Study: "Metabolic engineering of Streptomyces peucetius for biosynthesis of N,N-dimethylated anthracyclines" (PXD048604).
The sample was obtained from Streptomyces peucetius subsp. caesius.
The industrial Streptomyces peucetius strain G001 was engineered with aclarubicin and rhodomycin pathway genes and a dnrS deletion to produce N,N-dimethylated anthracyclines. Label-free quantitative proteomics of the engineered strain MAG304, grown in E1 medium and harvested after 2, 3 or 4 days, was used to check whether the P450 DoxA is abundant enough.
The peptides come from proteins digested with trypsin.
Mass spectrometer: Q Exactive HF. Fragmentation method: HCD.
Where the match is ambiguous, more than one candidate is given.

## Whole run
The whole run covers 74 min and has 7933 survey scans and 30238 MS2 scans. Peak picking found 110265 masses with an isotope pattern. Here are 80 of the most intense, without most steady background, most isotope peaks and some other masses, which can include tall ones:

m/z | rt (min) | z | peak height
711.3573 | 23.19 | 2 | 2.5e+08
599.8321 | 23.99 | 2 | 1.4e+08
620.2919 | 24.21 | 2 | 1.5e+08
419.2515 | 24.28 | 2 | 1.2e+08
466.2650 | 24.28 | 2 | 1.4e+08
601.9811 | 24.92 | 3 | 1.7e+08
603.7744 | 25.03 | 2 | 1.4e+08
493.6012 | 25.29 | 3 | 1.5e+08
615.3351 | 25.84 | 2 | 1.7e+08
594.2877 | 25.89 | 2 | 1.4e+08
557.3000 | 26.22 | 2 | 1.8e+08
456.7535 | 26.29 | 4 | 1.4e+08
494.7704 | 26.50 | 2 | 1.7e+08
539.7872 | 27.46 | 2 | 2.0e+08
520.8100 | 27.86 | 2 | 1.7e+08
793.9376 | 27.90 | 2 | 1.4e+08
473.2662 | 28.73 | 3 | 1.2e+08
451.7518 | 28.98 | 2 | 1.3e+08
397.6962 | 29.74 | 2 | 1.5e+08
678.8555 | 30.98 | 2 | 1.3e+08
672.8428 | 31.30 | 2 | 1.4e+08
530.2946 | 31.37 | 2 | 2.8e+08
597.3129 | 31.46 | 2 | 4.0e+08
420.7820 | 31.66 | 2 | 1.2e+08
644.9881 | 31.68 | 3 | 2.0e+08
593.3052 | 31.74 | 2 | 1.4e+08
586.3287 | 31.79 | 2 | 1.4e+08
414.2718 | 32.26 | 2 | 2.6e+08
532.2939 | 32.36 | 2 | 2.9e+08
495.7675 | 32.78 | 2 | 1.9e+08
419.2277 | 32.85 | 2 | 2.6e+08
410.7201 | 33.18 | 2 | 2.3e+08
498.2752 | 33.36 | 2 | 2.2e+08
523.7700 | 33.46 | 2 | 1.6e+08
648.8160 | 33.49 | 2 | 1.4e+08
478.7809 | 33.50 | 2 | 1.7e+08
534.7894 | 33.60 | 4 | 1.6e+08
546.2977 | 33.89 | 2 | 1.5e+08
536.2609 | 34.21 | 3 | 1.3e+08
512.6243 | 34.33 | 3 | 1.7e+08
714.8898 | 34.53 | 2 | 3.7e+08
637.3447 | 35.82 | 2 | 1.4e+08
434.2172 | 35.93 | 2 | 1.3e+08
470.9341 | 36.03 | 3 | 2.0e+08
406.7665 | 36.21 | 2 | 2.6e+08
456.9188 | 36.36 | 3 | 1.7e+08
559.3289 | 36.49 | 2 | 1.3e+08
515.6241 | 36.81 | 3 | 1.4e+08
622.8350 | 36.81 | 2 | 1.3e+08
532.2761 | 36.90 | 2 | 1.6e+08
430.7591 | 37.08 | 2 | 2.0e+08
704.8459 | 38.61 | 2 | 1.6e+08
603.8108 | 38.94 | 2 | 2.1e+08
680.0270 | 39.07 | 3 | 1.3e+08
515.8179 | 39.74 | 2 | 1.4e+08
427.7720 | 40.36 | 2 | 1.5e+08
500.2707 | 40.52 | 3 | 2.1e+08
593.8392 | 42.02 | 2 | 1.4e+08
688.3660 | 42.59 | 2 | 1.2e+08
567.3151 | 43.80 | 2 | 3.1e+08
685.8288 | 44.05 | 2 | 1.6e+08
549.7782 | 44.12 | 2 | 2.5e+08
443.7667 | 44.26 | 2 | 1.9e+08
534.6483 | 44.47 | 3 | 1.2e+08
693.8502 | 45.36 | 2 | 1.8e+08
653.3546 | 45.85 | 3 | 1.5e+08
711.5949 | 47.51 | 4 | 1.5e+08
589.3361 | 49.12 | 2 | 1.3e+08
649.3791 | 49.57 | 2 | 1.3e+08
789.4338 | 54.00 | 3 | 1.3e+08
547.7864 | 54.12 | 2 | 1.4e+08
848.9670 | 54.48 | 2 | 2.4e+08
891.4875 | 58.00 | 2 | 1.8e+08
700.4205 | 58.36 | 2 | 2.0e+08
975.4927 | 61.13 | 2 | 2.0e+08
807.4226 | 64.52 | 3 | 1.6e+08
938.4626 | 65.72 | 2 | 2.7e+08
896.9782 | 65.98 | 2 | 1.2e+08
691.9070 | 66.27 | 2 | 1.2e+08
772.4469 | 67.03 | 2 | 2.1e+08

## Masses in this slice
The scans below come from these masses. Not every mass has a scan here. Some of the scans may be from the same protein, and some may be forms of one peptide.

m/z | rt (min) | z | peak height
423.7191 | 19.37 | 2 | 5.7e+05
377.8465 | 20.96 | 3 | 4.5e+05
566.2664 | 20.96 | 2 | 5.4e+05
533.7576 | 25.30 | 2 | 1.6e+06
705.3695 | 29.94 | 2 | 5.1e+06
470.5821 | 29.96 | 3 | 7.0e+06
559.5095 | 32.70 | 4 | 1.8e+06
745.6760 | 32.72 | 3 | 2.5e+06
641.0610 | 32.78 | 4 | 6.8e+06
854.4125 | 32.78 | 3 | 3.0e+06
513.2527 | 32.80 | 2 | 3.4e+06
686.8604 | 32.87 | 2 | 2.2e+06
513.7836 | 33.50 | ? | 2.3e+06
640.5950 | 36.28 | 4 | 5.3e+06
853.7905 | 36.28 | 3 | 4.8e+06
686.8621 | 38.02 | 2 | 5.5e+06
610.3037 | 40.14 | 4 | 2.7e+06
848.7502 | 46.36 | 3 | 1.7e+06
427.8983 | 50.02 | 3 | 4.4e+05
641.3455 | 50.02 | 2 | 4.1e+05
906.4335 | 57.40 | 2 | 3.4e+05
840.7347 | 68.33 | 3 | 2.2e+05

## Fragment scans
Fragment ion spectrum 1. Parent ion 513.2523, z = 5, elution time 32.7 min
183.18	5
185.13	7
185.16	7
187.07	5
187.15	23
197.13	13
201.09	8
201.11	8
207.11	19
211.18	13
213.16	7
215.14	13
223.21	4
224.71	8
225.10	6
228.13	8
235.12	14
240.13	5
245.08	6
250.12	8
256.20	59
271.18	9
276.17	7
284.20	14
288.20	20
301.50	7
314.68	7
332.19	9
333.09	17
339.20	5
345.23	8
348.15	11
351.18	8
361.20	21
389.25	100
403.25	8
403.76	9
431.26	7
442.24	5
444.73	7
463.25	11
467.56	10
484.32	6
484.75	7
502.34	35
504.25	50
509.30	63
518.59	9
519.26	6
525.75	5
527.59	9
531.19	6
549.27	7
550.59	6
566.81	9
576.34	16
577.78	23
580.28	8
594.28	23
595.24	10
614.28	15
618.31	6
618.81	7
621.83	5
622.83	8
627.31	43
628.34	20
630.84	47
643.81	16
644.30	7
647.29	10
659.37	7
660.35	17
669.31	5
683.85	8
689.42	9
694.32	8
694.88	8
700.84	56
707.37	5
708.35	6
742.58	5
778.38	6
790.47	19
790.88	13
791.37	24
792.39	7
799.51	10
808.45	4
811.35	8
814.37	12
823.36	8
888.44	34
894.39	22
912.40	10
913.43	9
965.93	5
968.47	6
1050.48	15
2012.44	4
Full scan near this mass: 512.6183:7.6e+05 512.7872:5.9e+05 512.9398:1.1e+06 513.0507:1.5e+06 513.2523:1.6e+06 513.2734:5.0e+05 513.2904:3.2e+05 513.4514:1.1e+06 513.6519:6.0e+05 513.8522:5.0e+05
ID: GLRDGDAEVHHVNPTC(+57.02)GDEITLR selected as M+1 - secure, 99%
Peak labels: y3 at 389.25, b13²⁺ at 700.84, y4 at 502.34, b15-NH3²⁺ at 791.37, b11²⁺ at 594.28, y2 at 288.20, internal C(+57.02)GD at 333.09, b12²⁺ at 643.81, b10 at 1050.48, b6 at 614.28, b15-H2O²⁺ at 790.88, b8 at 814.37, b13³⁺ at 467.56, y2-NH3 at 271.18, b9 at 913.43, internal HVN at 351.18, internal PTC(+57.02)GD at 531.19, y4-H2O at 484.32, b18²⁺ at 965.93, b10²⁺ at 525.75, b4 at 442.24

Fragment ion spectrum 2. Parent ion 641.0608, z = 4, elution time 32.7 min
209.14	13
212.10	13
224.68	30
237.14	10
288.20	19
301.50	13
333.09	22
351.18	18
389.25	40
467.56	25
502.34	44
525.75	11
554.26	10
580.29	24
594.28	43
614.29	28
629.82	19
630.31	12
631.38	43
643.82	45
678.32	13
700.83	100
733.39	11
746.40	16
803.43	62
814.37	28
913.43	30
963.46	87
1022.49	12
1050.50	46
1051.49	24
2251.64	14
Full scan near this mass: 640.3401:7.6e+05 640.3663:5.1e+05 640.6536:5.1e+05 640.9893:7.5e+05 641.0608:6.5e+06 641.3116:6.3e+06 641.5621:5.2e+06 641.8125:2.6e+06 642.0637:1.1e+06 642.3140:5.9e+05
ID: GLRDGDAEVHHVNPTC(+57.02)GDEITLR - secure, 99%
Peak labels: b13²⁺ at 700.83, y8 at 963.46, y7 at 803.43, b10 at 1050.50, b12²⁺ at 643.82, y4 at 502.34, y5 at 631.38, b11²⁺ at 594.28, y3 at 389.25, b9 at 913.43, b6 at 614.29, b8 at 814.37, b13³⁺ at 467.56, y19-H2O²⁺ at 1051.49, internal C(+57.02)GD at 333.09, y2 at 288.20, internal HVN at 351.18, y6 at 746.40, internal NP at 212.10, internal VH-CO at 209.14, b10²⁺ at 525.75, internal VH at 237.14

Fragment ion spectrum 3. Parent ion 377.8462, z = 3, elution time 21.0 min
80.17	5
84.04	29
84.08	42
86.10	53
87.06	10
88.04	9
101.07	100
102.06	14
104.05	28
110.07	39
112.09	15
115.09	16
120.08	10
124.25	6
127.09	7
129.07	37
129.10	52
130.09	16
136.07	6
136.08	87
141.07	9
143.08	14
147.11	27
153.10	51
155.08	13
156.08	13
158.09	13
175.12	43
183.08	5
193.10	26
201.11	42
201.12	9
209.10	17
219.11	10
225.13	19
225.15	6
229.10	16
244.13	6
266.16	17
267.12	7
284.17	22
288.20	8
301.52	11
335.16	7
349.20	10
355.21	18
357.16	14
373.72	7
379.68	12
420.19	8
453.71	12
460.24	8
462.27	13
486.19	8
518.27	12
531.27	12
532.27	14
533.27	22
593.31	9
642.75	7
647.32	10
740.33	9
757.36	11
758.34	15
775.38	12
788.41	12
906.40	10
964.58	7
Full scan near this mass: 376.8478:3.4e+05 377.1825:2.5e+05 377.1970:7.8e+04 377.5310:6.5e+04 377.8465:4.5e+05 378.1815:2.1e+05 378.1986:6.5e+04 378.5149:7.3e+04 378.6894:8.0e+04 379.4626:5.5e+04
ID: GAPMQEYAHK - secure, 99%
Peak labels: a2 at 101.07, Y immonium at 136.08, y1-H2O at 129.10, K-NH3 immonium at 84.08, H immonium at 110.07, b2 at 129.07, E-H2O immonium at 84.04, M immonium at 104.05, y1 at 147.11, y2 at 284.17, y3 at 355.21, y2-H2O at 266.16, y1-NH3 at 130.09, y6-NH3 at 758.34, b4 at 357.16, E immonium at 102.06, y6-NH3²⁺ at 379.68, y7²⁺ at 453.71, y4 at 518.27, y6 at 775.38, y6-H2O at 757.36, y5 at 647.32

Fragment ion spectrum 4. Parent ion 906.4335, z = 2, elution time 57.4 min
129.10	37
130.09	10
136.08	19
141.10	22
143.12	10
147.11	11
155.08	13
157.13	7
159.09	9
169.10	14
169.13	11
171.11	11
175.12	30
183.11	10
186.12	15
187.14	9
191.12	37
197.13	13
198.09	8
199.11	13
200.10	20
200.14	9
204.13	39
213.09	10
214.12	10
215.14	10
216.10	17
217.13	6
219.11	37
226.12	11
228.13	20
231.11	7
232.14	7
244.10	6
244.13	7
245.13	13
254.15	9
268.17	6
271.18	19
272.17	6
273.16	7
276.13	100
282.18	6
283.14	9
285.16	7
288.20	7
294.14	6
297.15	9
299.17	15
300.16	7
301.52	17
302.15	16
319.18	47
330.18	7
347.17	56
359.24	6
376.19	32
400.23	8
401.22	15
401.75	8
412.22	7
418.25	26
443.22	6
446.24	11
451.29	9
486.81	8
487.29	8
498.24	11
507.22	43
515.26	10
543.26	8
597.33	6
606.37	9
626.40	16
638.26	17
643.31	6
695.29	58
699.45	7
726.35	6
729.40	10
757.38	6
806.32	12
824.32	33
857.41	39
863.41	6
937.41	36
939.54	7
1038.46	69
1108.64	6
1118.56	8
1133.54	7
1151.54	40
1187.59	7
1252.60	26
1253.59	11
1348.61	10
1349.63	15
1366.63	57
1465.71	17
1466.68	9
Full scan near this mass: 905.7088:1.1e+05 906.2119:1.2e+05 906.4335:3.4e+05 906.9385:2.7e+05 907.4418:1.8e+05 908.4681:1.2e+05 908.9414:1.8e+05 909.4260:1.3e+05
ID: FAGAVNTLTLEGMMGDGK - probable, 90%
Peak labels: b3 at 276.13, y10 at 1038.46, y7 at 695.29, y13 at 1366.63, b4 at 347.17, a4 at 319.18, y5 at 507.22, y11 at 1151.54, y2 at 204.13, a2 at 191.12, b2 at 219.11, y1-H2O at 129.10, y9 at 937.41, y8 at 824.32, y4 at 376.19, y12 at 1252.60, a5 at 418.25, internal AGA at 200.10, internal GAV at 228.13, internal NT at 216.10, y6 at 638.26, y14 at 1465.71, y2-H2O at 186.12, internal AGAV at 299.17, internal TL-H2O at 197.13, y8-H2O at 806.32, b5 at 446.24, y1 at 147.11, internal AV at 171.11, internal AV-CO at 143.12, internal TL at 215.14, y1-NH3 at 130.09, y13-H2O at 1348.61, internal VN at 214.12, internal TL-CO at 187.14, b6-NH3 at 543.26, internal NT-H2O at 198.09, y11-H2O at 1133.54, internal AVN at 285.16, b8-NH3 at 757.38

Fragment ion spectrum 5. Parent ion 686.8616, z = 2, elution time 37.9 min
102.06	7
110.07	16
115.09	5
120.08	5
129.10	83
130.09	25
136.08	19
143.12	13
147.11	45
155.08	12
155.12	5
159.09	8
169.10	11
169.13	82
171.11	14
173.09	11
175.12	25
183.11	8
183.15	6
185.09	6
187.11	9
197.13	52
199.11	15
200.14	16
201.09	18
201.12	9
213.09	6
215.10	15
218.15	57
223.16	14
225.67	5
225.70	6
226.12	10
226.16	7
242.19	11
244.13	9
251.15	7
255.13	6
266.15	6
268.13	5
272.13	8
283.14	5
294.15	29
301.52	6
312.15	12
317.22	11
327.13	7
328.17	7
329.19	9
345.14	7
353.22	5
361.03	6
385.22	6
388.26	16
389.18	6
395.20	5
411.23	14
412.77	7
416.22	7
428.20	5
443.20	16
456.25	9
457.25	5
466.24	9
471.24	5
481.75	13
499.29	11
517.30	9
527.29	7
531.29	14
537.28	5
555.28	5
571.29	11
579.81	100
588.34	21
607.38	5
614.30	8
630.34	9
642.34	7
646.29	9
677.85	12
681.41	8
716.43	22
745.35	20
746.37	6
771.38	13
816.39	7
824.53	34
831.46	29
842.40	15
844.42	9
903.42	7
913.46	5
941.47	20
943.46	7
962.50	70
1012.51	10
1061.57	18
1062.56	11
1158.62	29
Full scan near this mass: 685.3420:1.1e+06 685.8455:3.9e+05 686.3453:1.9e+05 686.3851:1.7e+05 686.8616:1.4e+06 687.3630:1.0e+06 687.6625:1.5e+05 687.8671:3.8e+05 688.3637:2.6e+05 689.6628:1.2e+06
ID: (+42.01)-ATPVMDKAEAVAK - secure, 99%
Peak labels: y11²⁺ at 579.81, y1-H2O at 129.10, internal PV-CO at 169.13, y9 at 962.50, y2 at 218.15, internal PV at 197.13, y1 at 147.11, y11 at 1158.62, y8 at 831.46, b3-H2O at 294.15, y1-NH3 at 130.09, y7 at 716.43, y6 at 588.34, y10 at 1061.57, internal AE at 201.09, y2-H2O at 200.14, internal PVMD at 443.20, y4 at 388.26, internal TP at 199.11, b2 at 215.10, b4 at 411.23, y10²⁺ at 531.29, internal AV at 171.11, y9²⁺ at 481.75, internal AV-CO at 143.12, p-H2O²⁺ at 677.85, b3 at 312.15, internal PVMDK at 571.29, internal AE-CO at 173.09, y5-H2O at 499.29, y3 at 317.22, internal DK at 244.13, y12²⁺ at 630.34, y5 at 517.30, y2-NH3 at 201.12, a2 at 187.11, internal AEA at 272.13, E immonium at 102.06, internal PVM at 328.17

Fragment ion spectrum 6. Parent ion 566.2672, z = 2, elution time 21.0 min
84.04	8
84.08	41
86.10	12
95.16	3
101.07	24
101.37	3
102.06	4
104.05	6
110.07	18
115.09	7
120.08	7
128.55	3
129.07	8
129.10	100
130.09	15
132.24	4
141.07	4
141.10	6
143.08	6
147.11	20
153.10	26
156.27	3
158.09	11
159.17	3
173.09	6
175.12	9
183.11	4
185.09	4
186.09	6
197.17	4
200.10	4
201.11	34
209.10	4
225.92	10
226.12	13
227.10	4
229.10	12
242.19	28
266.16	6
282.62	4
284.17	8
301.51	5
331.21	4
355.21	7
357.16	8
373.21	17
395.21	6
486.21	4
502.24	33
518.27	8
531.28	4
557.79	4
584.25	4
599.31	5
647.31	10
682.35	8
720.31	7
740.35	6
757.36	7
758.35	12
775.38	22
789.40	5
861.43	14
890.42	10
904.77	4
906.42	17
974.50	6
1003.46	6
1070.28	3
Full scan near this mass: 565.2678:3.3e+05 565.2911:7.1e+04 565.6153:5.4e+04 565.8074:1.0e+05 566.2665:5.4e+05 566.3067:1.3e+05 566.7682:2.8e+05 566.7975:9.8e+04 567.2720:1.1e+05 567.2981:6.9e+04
Same neutral mass as scan 3, at another charge and at about the same time. Shared peaks include that scan's b2, b4, y1, y2, y3, y4, y5 and y6.
ID: GAPMQEYAHK - secure, 99%
Peak labels: y1-H2O at 129.10, K-NH3 immonium at 84.08, y8²⁺ at 502.24, a2 at 101.07, y6 at 775.38, y1 at 147.11, H immonium at 110.07, y7 at 906.42, y1-NH3 at 130.09, b3 at 226.12, y6-NH3 at 758.35, y5 at 647.31, b2 at 129.07, b4 at 357.16, E-H2O immonium at 84.04, y4 at 518.27, y2 at 284.17, y3 at 355.21, y6-H2O at 757.36, y8 at 1003.46, y2-H2O at 266.16, M immonium at 104.05, E immonium at 102.06

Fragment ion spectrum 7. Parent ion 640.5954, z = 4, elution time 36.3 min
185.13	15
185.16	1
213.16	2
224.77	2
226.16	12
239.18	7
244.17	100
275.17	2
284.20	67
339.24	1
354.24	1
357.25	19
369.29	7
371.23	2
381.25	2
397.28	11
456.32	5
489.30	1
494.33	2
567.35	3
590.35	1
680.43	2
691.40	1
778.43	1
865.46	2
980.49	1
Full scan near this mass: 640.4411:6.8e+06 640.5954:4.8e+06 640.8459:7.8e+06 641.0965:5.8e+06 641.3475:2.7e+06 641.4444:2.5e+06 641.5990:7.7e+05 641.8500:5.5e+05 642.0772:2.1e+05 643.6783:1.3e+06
ID: KIEPVLTEGKGGEQLDSSTTTLAGK - probable, 90%
Peak labels: b5 at 567.35, y9 at 865.46, b6 at 680.43, b3 at 371.23, y3 at 275.17, y7 at 691.40, y5 at 489.30, y10 at 980.49, y8 at 778.43, y6 at 590.35

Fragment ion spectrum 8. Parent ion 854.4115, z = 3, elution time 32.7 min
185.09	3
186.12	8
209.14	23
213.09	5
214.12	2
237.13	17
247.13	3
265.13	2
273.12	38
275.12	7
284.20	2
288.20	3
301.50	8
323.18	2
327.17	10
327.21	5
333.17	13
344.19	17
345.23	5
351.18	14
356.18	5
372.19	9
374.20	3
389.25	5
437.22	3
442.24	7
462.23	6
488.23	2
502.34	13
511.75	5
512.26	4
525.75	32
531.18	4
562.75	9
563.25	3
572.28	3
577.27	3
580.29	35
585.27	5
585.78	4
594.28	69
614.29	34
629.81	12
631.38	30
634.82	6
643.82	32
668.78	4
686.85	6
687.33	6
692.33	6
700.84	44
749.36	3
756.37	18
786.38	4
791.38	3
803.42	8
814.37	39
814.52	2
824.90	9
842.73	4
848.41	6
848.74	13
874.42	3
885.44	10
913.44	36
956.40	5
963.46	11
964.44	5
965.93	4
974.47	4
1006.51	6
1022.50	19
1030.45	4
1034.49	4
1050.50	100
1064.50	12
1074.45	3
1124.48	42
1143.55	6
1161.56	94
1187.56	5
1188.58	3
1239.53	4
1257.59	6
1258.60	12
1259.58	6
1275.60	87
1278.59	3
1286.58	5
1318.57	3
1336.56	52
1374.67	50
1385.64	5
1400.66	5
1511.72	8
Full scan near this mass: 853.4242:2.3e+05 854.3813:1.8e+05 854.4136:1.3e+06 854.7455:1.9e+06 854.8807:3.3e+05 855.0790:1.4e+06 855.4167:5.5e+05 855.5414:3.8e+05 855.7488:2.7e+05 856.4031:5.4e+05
Same neutral mass as scan 2, at another charge and at about the same time. The peaks in common include that scan's b12²⁺, b13²⁺, y2, y3, y4, y5, y7 and y8.
ID: GLRDGDAEVHHVNPTC(+57.02)GDEITLR - secure, 99%
Peak labels: b10 at 1050.50, y10 at 1161.56, y11 at 1275.60, b11²⁺ at 594.28, y12 at 1374.67, b13²⁺ at 700.84, b8 at 814.37, b9 at 913.44, b6 at 614.29, b10²⁺ at 525.75, b12²⁺ at 643.82, y5 at 631.38, internal VH-CO at 209.14, a10 at 1022.50, y13²⁺ at 756.37, internal VH at 237.13, internal HVN at 351.18, y4 at 502.34, p-NH3³⁺ at 848.74, y9 at 1064.50, y8 at 963.46, a9 at 885.44, y14²⁺ at 824.90, y3-H2O²⁺ at 186.12, y7 at 803.42, y13 at 1511.72, internal HH at 275.12, b4 at 442.24, y11-H2O at 1257.59, y10-H2O at 1143.55, b13-NH3²⁺ at 692.33, b12-H2O²⁺ at 634.82, p-H2O³⁺ at 848.41, b13 at 1400.66, y3 at 389.25, b11 at 1187.56, b3 at 327.21, b11-H2O²⁺ at 585.27, b19²⁺ at 1030.45, a8 at 786.38, y17²⁺ at 974.47, b18²⁺ at 965.93, b14²⁺ at 749.36, y10-H2O²⁺ at 572.28, internal HH-CO at 247.13, internal VHH at 374.20, y2 at 288.20, b15-NH3²⁺ at 791.38, internal AEVH at 437.22, internal HHVN at 488.23

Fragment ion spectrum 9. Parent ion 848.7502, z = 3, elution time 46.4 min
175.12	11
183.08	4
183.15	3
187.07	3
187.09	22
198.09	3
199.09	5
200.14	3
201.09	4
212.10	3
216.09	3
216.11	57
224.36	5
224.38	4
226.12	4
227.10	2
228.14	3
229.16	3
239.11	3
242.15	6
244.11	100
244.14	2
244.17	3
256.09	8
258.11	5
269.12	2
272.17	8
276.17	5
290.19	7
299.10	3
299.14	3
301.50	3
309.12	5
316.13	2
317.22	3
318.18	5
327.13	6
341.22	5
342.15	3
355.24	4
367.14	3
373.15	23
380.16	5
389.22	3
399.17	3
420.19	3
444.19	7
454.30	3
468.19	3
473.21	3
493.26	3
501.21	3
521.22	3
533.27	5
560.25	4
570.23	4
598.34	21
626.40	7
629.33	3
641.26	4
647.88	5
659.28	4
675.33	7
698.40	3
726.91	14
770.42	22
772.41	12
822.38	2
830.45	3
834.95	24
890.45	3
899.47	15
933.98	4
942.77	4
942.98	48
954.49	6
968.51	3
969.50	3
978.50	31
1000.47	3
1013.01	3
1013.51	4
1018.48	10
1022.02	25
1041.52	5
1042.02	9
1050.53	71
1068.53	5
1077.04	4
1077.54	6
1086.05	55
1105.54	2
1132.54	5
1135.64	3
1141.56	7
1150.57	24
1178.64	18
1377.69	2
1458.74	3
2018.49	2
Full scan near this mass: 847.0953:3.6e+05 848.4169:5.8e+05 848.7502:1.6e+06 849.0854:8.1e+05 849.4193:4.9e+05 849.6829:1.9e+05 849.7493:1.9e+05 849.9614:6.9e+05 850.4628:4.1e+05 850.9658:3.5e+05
ID: no confident match

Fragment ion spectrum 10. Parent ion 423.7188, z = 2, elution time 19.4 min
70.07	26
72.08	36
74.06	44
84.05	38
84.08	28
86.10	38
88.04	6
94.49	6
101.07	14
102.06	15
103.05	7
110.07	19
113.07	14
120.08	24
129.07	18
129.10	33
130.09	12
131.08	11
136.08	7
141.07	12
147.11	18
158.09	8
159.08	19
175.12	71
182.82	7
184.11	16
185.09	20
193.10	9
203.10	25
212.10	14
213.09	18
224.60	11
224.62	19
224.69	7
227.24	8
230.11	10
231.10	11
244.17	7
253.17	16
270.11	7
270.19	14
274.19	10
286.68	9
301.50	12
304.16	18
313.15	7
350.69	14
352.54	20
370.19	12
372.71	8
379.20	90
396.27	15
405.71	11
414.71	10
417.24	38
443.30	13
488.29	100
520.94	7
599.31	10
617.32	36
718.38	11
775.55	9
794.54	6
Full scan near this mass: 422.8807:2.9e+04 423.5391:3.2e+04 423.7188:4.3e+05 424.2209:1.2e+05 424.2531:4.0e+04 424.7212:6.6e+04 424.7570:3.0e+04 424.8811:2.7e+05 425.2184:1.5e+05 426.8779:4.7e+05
ID: AGTEALER - secure, 99%
Peak labels: y4 at 488.29, y7-H2O²⁺ at 379.20, y1 at 175.12, T immonium at 74.06, y3 at 417.24, E-H2O immonium at 84.05, L/I immonium at 86.10, y5 at 617.32, internal TE-CO at 203.10, internal GT at 159.08, internal TE-H2O at 213.09, b2 at 129.07, y2 at 304.16, E immonium at 102.06, y6-H2O²⁺ at 350.69, b3-H2O at 212.10, a2 at 101.07, internal GT-H2O at 141.07, y6 at 718.38, internal TE at 231.10, internal GT-CO at 131.08, p-H2O²⁺ at 414.71, b3 at 230.11, y5-H2O at 599.31, y1-NH3 at 158.09

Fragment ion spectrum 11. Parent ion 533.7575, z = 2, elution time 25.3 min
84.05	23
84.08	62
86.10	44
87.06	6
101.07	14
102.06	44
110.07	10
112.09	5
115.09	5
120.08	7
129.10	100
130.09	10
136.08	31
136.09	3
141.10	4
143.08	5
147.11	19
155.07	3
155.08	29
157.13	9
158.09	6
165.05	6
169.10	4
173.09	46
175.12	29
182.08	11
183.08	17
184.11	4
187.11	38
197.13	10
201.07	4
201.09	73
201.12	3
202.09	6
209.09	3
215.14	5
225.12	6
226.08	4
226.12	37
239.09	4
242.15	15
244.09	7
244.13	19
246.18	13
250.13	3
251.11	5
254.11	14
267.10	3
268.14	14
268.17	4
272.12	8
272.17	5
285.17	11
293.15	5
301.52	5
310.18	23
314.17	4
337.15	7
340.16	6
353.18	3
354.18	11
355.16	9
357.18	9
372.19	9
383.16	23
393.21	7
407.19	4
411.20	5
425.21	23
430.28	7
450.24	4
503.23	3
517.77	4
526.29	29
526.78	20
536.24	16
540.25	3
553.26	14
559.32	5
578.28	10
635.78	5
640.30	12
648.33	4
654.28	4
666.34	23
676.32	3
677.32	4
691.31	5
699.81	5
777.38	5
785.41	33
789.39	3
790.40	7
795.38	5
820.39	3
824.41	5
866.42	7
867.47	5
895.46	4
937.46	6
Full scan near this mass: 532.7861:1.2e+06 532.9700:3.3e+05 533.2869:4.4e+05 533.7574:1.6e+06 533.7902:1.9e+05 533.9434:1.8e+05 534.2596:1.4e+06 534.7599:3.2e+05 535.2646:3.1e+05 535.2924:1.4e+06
ID: EAAEIQDKY - secure, 99%
Peak labels: b2 at 201.09, K-NH3 immonium at 84.08, a2 at 173.09, L/I immonium at 86.10, a1 at 102.06, Y immonium at 136.08, b4-H2O at 383.16, E-H2O immonium at 84.05, y3 at 425.21, y2 at 310.18, y5 at 666.34, a3 at 244.13, b2-H2O at 183.08, y4-NH3 at 536.24, b3-H2O at 254.11, y4 at 553.26, Q immonium at 101.07, y1 at 182.08, internal QDK at 372.19, internal IQD at 357.18, b3 at 272.12, y7 at 866.42, y8 at 937.46, y6-H2O at 777.38, y2-NH3 at 293.15, y3-H2O at 407.19, internal AEI at 314.17, y5-H2O at 648.33

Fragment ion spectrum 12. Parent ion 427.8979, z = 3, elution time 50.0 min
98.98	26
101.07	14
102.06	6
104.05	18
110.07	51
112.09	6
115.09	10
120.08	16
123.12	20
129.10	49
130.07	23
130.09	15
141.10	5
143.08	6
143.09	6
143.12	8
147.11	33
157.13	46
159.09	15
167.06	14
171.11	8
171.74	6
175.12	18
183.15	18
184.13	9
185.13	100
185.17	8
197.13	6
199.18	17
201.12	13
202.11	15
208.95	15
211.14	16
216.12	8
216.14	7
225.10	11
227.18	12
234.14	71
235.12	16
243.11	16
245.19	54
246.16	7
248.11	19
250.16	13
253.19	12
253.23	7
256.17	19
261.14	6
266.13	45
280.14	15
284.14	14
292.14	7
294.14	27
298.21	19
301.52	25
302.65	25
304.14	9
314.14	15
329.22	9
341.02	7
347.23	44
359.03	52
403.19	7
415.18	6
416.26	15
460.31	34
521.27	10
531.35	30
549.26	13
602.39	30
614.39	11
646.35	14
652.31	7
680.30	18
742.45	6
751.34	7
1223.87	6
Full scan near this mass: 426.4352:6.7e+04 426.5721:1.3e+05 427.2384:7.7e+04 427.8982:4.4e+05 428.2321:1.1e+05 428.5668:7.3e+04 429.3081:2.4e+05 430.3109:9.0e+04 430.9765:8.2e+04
ID: GAHPWMAALLSK - secure, 99%
Peak labels: y2 at 234.14, H immonium at 110.07, y1-H2O at 129.10, b3 at 266.13, y3 at 347.23, y4 at 460.31, y1 at 147.11, y6 at 602.39, y5 at 531.35, internal ALL at 298.21, b3-H2O at 248.11, internal AAL at 256.17, b6 at 680.30, M immonium at 104.05, y1-NH3 at 130.09, W immonium at 159.09, a2 at 101.07, b5 at 549.26, a5 at 521.27, y3-H2O at 329.22, b7 at 751.34, a6 at 652.31, internal PWM at 415.18

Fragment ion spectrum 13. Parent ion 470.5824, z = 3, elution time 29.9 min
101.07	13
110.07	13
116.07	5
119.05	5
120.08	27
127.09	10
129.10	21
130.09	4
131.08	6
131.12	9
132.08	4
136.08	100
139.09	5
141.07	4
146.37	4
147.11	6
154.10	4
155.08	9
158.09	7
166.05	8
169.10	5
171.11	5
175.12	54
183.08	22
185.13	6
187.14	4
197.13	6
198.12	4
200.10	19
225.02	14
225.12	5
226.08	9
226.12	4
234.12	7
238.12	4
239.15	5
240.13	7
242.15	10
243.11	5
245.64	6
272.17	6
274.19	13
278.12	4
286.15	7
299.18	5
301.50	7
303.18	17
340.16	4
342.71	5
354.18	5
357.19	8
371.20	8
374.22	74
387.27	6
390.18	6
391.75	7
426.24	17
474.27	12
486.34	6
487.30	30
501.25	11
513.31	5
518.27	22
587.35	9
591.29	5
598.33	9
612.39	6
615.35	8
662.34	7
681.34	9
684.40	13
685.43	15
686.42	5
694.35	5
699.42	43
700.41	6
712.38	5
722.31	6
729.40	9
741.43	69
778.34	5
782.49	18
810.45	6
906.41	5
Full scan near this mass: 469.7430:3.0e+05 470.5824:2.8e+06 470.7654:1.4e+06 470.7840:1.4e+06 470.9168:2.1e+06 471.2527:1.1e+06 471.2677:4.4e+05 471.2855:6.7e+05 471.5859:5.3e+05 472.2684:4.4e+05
ID: KQNFYNQLAQR - secure, 99%
Peak labels: Y immonium at 136.08, y3 at 374.22, y1 at 175.12, y4 at 487.30, F immonium at 120.08, b4 at 518.27, y2 at 303.18, Q immonium at 101.07, b4-NH3 at 501.25, internal QL at 242.15, y6 at 729.40, y5-NH3 at 598.33, b5 at 681.34, y5 at 615.35, y3-NH3 at 357.19, b3 at 371.20, y2-NH3 at 286.15, b2-NH3 at 240.13, y1-NH3 at 158.09, internal QNF at 390.18, internal LA at 185.13, b3-NH3 at 354.18, b7-NH3 at 906.41, y6-NH3 at 712.38, internal QN at 243.11, b2-H2O at 239.15, internal YN at 278.12
Another precursor seems to contribute: AQGPLAEVR/2 at m/z 470.77, with b2 at 200.10, y2 at 274.19, y4 at 474.27, y5 at 587.35, y6 at 684.40, y7 at 741.43

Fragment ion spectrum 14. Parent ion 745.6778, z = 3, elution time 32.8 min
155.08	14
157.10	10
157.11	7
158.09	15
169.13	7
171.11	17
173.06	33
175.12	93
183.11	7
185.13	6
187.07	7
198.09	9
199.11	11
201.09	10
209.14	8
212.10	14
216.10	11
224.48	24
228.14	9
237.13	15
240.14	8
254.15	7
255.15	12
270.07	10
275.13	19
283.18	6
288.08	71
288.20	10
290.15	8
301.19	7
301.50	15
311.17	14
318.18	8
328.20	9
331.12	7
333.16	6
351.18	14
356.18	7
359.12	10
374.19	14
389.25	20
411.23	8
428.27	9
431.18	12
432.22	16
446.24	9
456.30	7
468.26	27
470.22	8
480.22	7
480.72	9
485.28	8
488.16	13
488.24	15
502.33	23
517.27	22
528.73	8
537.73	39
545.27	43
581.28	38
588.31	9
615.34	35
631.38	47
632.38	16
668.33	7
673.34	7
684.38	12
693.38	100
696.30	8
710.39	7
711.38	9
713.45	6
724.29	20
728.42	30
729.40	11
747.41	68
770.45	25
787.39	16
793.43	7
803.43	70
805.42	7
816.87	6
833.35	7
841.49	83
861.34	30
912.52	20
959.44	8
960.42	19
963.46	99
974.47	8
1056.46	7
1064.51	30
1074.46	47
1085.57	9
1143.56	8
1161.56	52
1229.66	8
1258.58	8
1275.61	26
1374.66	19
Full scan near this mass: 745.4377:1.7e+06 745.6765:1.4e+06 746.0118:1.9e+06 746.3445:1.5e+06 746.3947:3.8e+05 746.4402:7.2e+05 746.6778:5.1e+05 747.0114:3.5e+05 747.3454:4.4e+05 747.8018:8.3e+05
Compared with scan 8, the neutral mass is about 326.20 Da lighter. Shared peaks include scan 8's y5, y7, y8, y9, y10, y11, y12 and y17²⁺. Moved by the same mass, divided by the ion's charge: scan 8's b6 to 288.08 (b3 here), b8 to 488.16 (b5 here), b10 to 724.29 (b7 here), b11 to 861.34 (b8 here), b11²⁺ to 431.18 (b8²⁺ here).
ID: DGDAEVHHVNPTC(+57.02)GDEITLR - secure, 99%
Peak labels: y8 at 963.46, y1 at 175.12, b3 at 288.08, y7 at 803.43, y10 at 1161.56, b10 at 1074.46, y5 at 631.38, b10²⁺ at 537.73, y10²⁺ at 581.28, b2 at 173.06, y9 at 1064.51, b8 at 861.34, y11 at 1275.61, y4 at 502.33, b7 at 724.29, y3 at 389.25, internal HH at 275.13, y12 at 1374.66, b9 at 960.42, internal PT-CO at 171.11, internal VH at 237.13, y1-NH3 at 158.09, internal HHVN at 488.24, internal HVN at 351.18, internal VHH at 374.19, internal NP at 212.10, b5 at 488.16, b8²⁺ at 431.18, internal PT at 199.11, b3-H2O at 270.07, internal AE at 201.09, y2 at 288.20, b4 at 359.12, b9²⁺ at 480.72, internal VH-CO at 209.14, y11-NH3 at 1258.58, b10-H2O²⁺ at 528.73, y17²⁺ at 974.47, a8 at 833.35, internal DA at 187.07, y1-H2O at 157.11, a4 at 331.12

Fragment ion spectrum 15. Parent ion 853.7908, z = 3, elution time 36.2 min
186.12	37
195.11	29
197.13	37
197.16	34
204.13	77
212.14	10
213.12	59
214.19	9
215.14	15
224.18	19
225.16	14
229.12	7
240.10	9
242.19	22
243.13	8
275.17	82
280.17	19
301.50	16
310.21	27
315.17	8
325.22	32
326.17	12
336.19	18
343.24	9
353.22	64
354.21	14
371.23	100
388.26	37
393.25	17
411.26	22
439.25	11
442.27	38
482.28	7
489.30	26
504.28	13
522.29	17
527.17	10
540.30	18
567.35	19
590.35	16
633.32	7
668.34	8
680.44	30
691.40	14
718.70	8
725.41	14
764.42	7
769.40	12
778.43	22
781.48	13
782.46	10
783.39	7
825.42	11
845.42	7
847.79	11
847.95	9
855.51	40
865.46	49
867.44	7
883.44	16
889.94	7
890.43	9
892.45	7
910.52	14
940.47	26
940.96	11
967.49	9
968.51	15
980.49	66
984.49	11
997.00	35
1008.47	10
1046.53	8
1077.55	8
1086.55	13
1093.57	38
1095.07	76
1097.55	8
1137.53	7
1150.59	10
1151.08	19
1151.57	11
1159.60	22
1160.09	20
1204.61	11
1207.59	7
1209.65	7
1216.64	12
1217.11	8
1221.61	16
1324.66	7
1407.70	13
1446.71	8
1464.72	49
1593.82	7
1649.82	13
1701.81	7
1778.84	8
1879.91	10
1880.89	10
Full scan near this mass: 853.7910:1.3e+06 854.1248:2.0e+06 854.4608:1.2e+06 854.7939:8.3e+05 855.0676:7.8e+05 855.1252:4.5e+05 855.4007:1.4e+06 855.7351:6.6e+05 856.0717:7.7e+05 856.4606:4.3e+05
The same neutral mass as scan 7, at another charge and at about the same time. Recurring here: that scan's b6, y3, y5, y6, y7, y8, y9 and y10.
ID: KIEPVLTEGKGGEQLDSSTTTLAGK - secure, 99%
Peak labels: b3 at 371.23, y3 at 275.17, y2 at 204.13, y22²⁺ at 1095.07, y10 at 980.49, b3-H2O at 353.22, y9 at 865.46, y15 at 1464.72, y11 at 1093.57, y4 at 388.26, internal PV at 197.13, y2-H2O at 186.12, y20²⁺ at 997.00, b6 at 680.44, internal PVL at 310.21, y19²⁺ at 940.47, y5 at 489.30, y23²⁺ at 1159.60, internal PVLT at 411.26, y8 at 778.43, b2 at 242.19, y23-NH3²⁺ at 1151.08, b5 at 567.35, b2-H2O at 224.18, internal PVLTE at 540.30, y12 at 1221.61, y6 at 590.35, internal LT at 215.14, y7 at 691.40, b2-NH3 at 225.16, b8 at 910.52, y14 at 1407.70, b21²⁺ at 1086.55, y17 at 1649.82, b7 at 781.48, internal EPV at 326.17, y17²⁺ at 825.42, internal IEPV at 439.25, p-H2O³⁺ at 847.79, y12-NH3 at 1204.61, y19 at 1879.91, y23-H2O²⁺ at 1150.59, b16²⁺ at 847.95, a3 at 343.24, a2 at 214.19, b21-H2O²⁺ at 1077.55, internal IE at 243.13, y21²⁺ at 1046.53, internal EGK at 315.17, y15-H2O at 1446.71, y18²⁺ at 889.94

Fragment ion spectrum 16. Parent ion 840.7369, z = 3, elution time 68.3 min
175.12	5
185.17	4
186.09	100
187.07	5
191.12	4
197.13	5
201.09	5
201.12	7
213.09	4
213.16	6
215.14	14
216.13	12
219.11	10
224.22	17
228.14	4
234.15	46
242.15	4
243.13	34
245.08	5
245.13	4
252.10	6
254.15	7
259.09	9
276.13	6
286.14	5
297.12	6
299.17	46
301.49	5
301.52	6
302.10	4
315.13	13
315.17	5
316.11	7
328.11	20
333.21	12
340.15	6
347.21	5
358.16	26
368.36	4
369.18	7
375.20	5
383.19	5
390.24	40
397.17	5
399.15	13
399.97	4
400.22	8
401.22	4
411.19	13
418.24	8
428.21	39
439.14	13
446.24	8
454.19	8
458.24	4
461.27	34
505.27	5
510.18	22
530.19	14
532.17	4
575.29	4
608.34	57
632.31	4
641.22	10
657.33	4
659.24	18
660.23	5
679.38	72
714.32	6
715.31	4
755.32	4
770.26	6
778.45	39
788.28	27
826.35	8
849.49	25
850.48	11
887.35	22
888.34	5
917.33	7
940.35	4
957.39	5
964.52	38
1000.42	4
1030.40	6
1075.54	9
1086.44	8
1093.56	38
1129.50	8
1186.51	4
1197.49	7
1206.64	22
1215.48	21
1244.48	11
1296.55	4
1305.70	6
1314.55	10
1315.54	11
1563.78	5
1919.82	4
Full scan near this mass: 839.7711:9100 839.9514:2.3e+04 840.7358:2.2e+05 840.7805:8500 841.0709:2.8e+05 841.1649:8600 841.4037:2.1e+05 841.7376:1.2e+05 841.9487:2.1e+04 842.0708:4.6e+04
ID: GQIEPDDAMEEVLEDAVAFAGVSK - secure, 99%
Peak labels: b2 at 186.09, y7 at 679.38, y6 at 608.34, b3 at 299.17, y2 at 234.15, y4 at 390.24, y8 at 778.45, b4 at 428.21, y11 at 1093.56, y10 at 964.52, y5 at 461.27, internal IE at 243.13, internal EEV at 358.16, y9 at 849.49, y12 at 1206.64, b11 at 1215.48, internal PDD at 328.11, internal IE-CO at 215.14, internal PDDAM at 530.19, internal PDDA at 399.15, b4-NH3 at 411.19, y3 at 333.21, y2-H2O at 216.13, b12 13C at 1315.54, b12 at 1314.55, internal AF at 219.11, internal EE at 259.09, y11-H2O at 1075.54, a4 at 400.22, b10 at 1086.44, b8 at 826.35, internal EDA at 316.11, b11-H2O at 1197.49, internal EEV-H2O at 340.15, y13 at 1305.70, internal VL at 213.16, internal FAG at 276.13, internal DA at 187.07, internal AGVS at 315.17, internal DAV at 286.14, internal ED at 245.08, internal FAGV at 375.20, y15 at 1563.78, b9 at 957.39, b7 at 755.32, b12-H2O at 1296.55, internal QI at 242.15, internal PD at 213.09, internal VL-CO at 185.17, internal AGV at 228.14, internal DDA at 302.10, b9-NH3 at 940.35, internal AF-CO at 191.12

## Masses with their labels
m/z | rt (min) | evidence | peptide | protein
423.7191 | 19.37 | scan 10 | AGTEALER | LLM class F420-dependent oxidoreductase (A0ABY6I5U7)
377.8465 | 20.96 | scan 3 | GAPMQEYAHK | -
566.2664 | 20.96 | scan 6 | GAPMQEYAHK | -
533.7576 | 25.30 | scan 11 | EAAEIQDKY | LLM class F420-dependent oxidoreductase (A0ABY6I5U7)
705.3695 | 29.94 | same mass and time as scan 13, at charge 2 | KQNFYNQLAQR | LLM class F420-dependent oxidoreductase (A0ABY6I5U7)
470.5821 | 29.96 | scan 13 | KQNFYNQLAQR | LLM class F420-dependent oxidoreductase (A0ABY6I5U7)
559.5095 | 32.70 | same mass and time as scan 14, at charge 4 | DGDAEVHHVNPTC(+57.02)GDEITLR | SUF system NifU family Fe-S cluster assembly protein (A0ABY6I3S3)
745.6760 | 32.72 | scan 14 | DGDAEVHHVNPTC(+57.02)GDEITLR | SUF system NifU family Fe-S cluster assembly protein (A0ABY6I3S3)
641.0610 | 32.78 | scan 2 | GLRDGDAEVHHVNPTC(+57.02)GDEITLR | SUF system NifU family Fe-S cluster assembly protein (A0ABY6I3S3)
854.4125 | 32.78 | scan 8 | GLRDGDAEVHHVNPTC(+57.02)GDEITLR | SUF system NifU family Fe-S cluster assembly protein (A0ABY6I3S3)
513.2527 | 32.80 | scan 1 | GLRDGDAEVHHVNPTC(+57.02)GDEITLR selected as M+1 | SUF system NifU family Fe-S cluster assembly protein (A0ABY6I3S3)
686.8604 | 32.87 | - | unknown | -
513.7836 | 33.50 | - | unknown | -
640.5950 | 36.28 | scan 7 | KIEPVLTEGKGGEQLDSSTTTLAGK | -
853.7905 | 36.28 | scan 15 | KIEPVLTEGKGGEQLDSSTTTLAGK | -
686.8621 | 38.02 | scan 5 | (+42.01)-ATPVMDKAEAVAK | -
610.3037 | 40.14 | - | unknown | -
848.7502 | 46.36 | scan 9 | unknown | -
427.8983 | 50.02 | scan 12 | GAHPWMAALLSK | -
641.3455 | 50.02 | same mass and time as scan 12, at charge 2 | GAHPWMAALLSK | -
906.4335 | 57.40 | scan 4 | FAGAVNTLTLEGMMGDGK | -
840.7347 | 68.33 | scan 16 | GQIEPDDAMEEVLEDAVAFAGVSK | SUF system NifU family Fe-S cluster assembly protein (A0ABY6I3S3)

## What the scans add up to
- Scans 1, 2, 8, 14 and 16: 3 peptides of SUF system NifU family Fe-S cluster assembly protein (OGH68_08300, A0ABY6I3S3). These scans cover residues 22-44 and 99-122 of its 154 residues.
- Scans 10, 11 and 13: 3 peptides of LLM class F420-dependent oxidoreductase (OGH68_07025, A0ABY6I5U7). These scans cover residues 252-262, 268-276 and 338-345 of its 349 residues.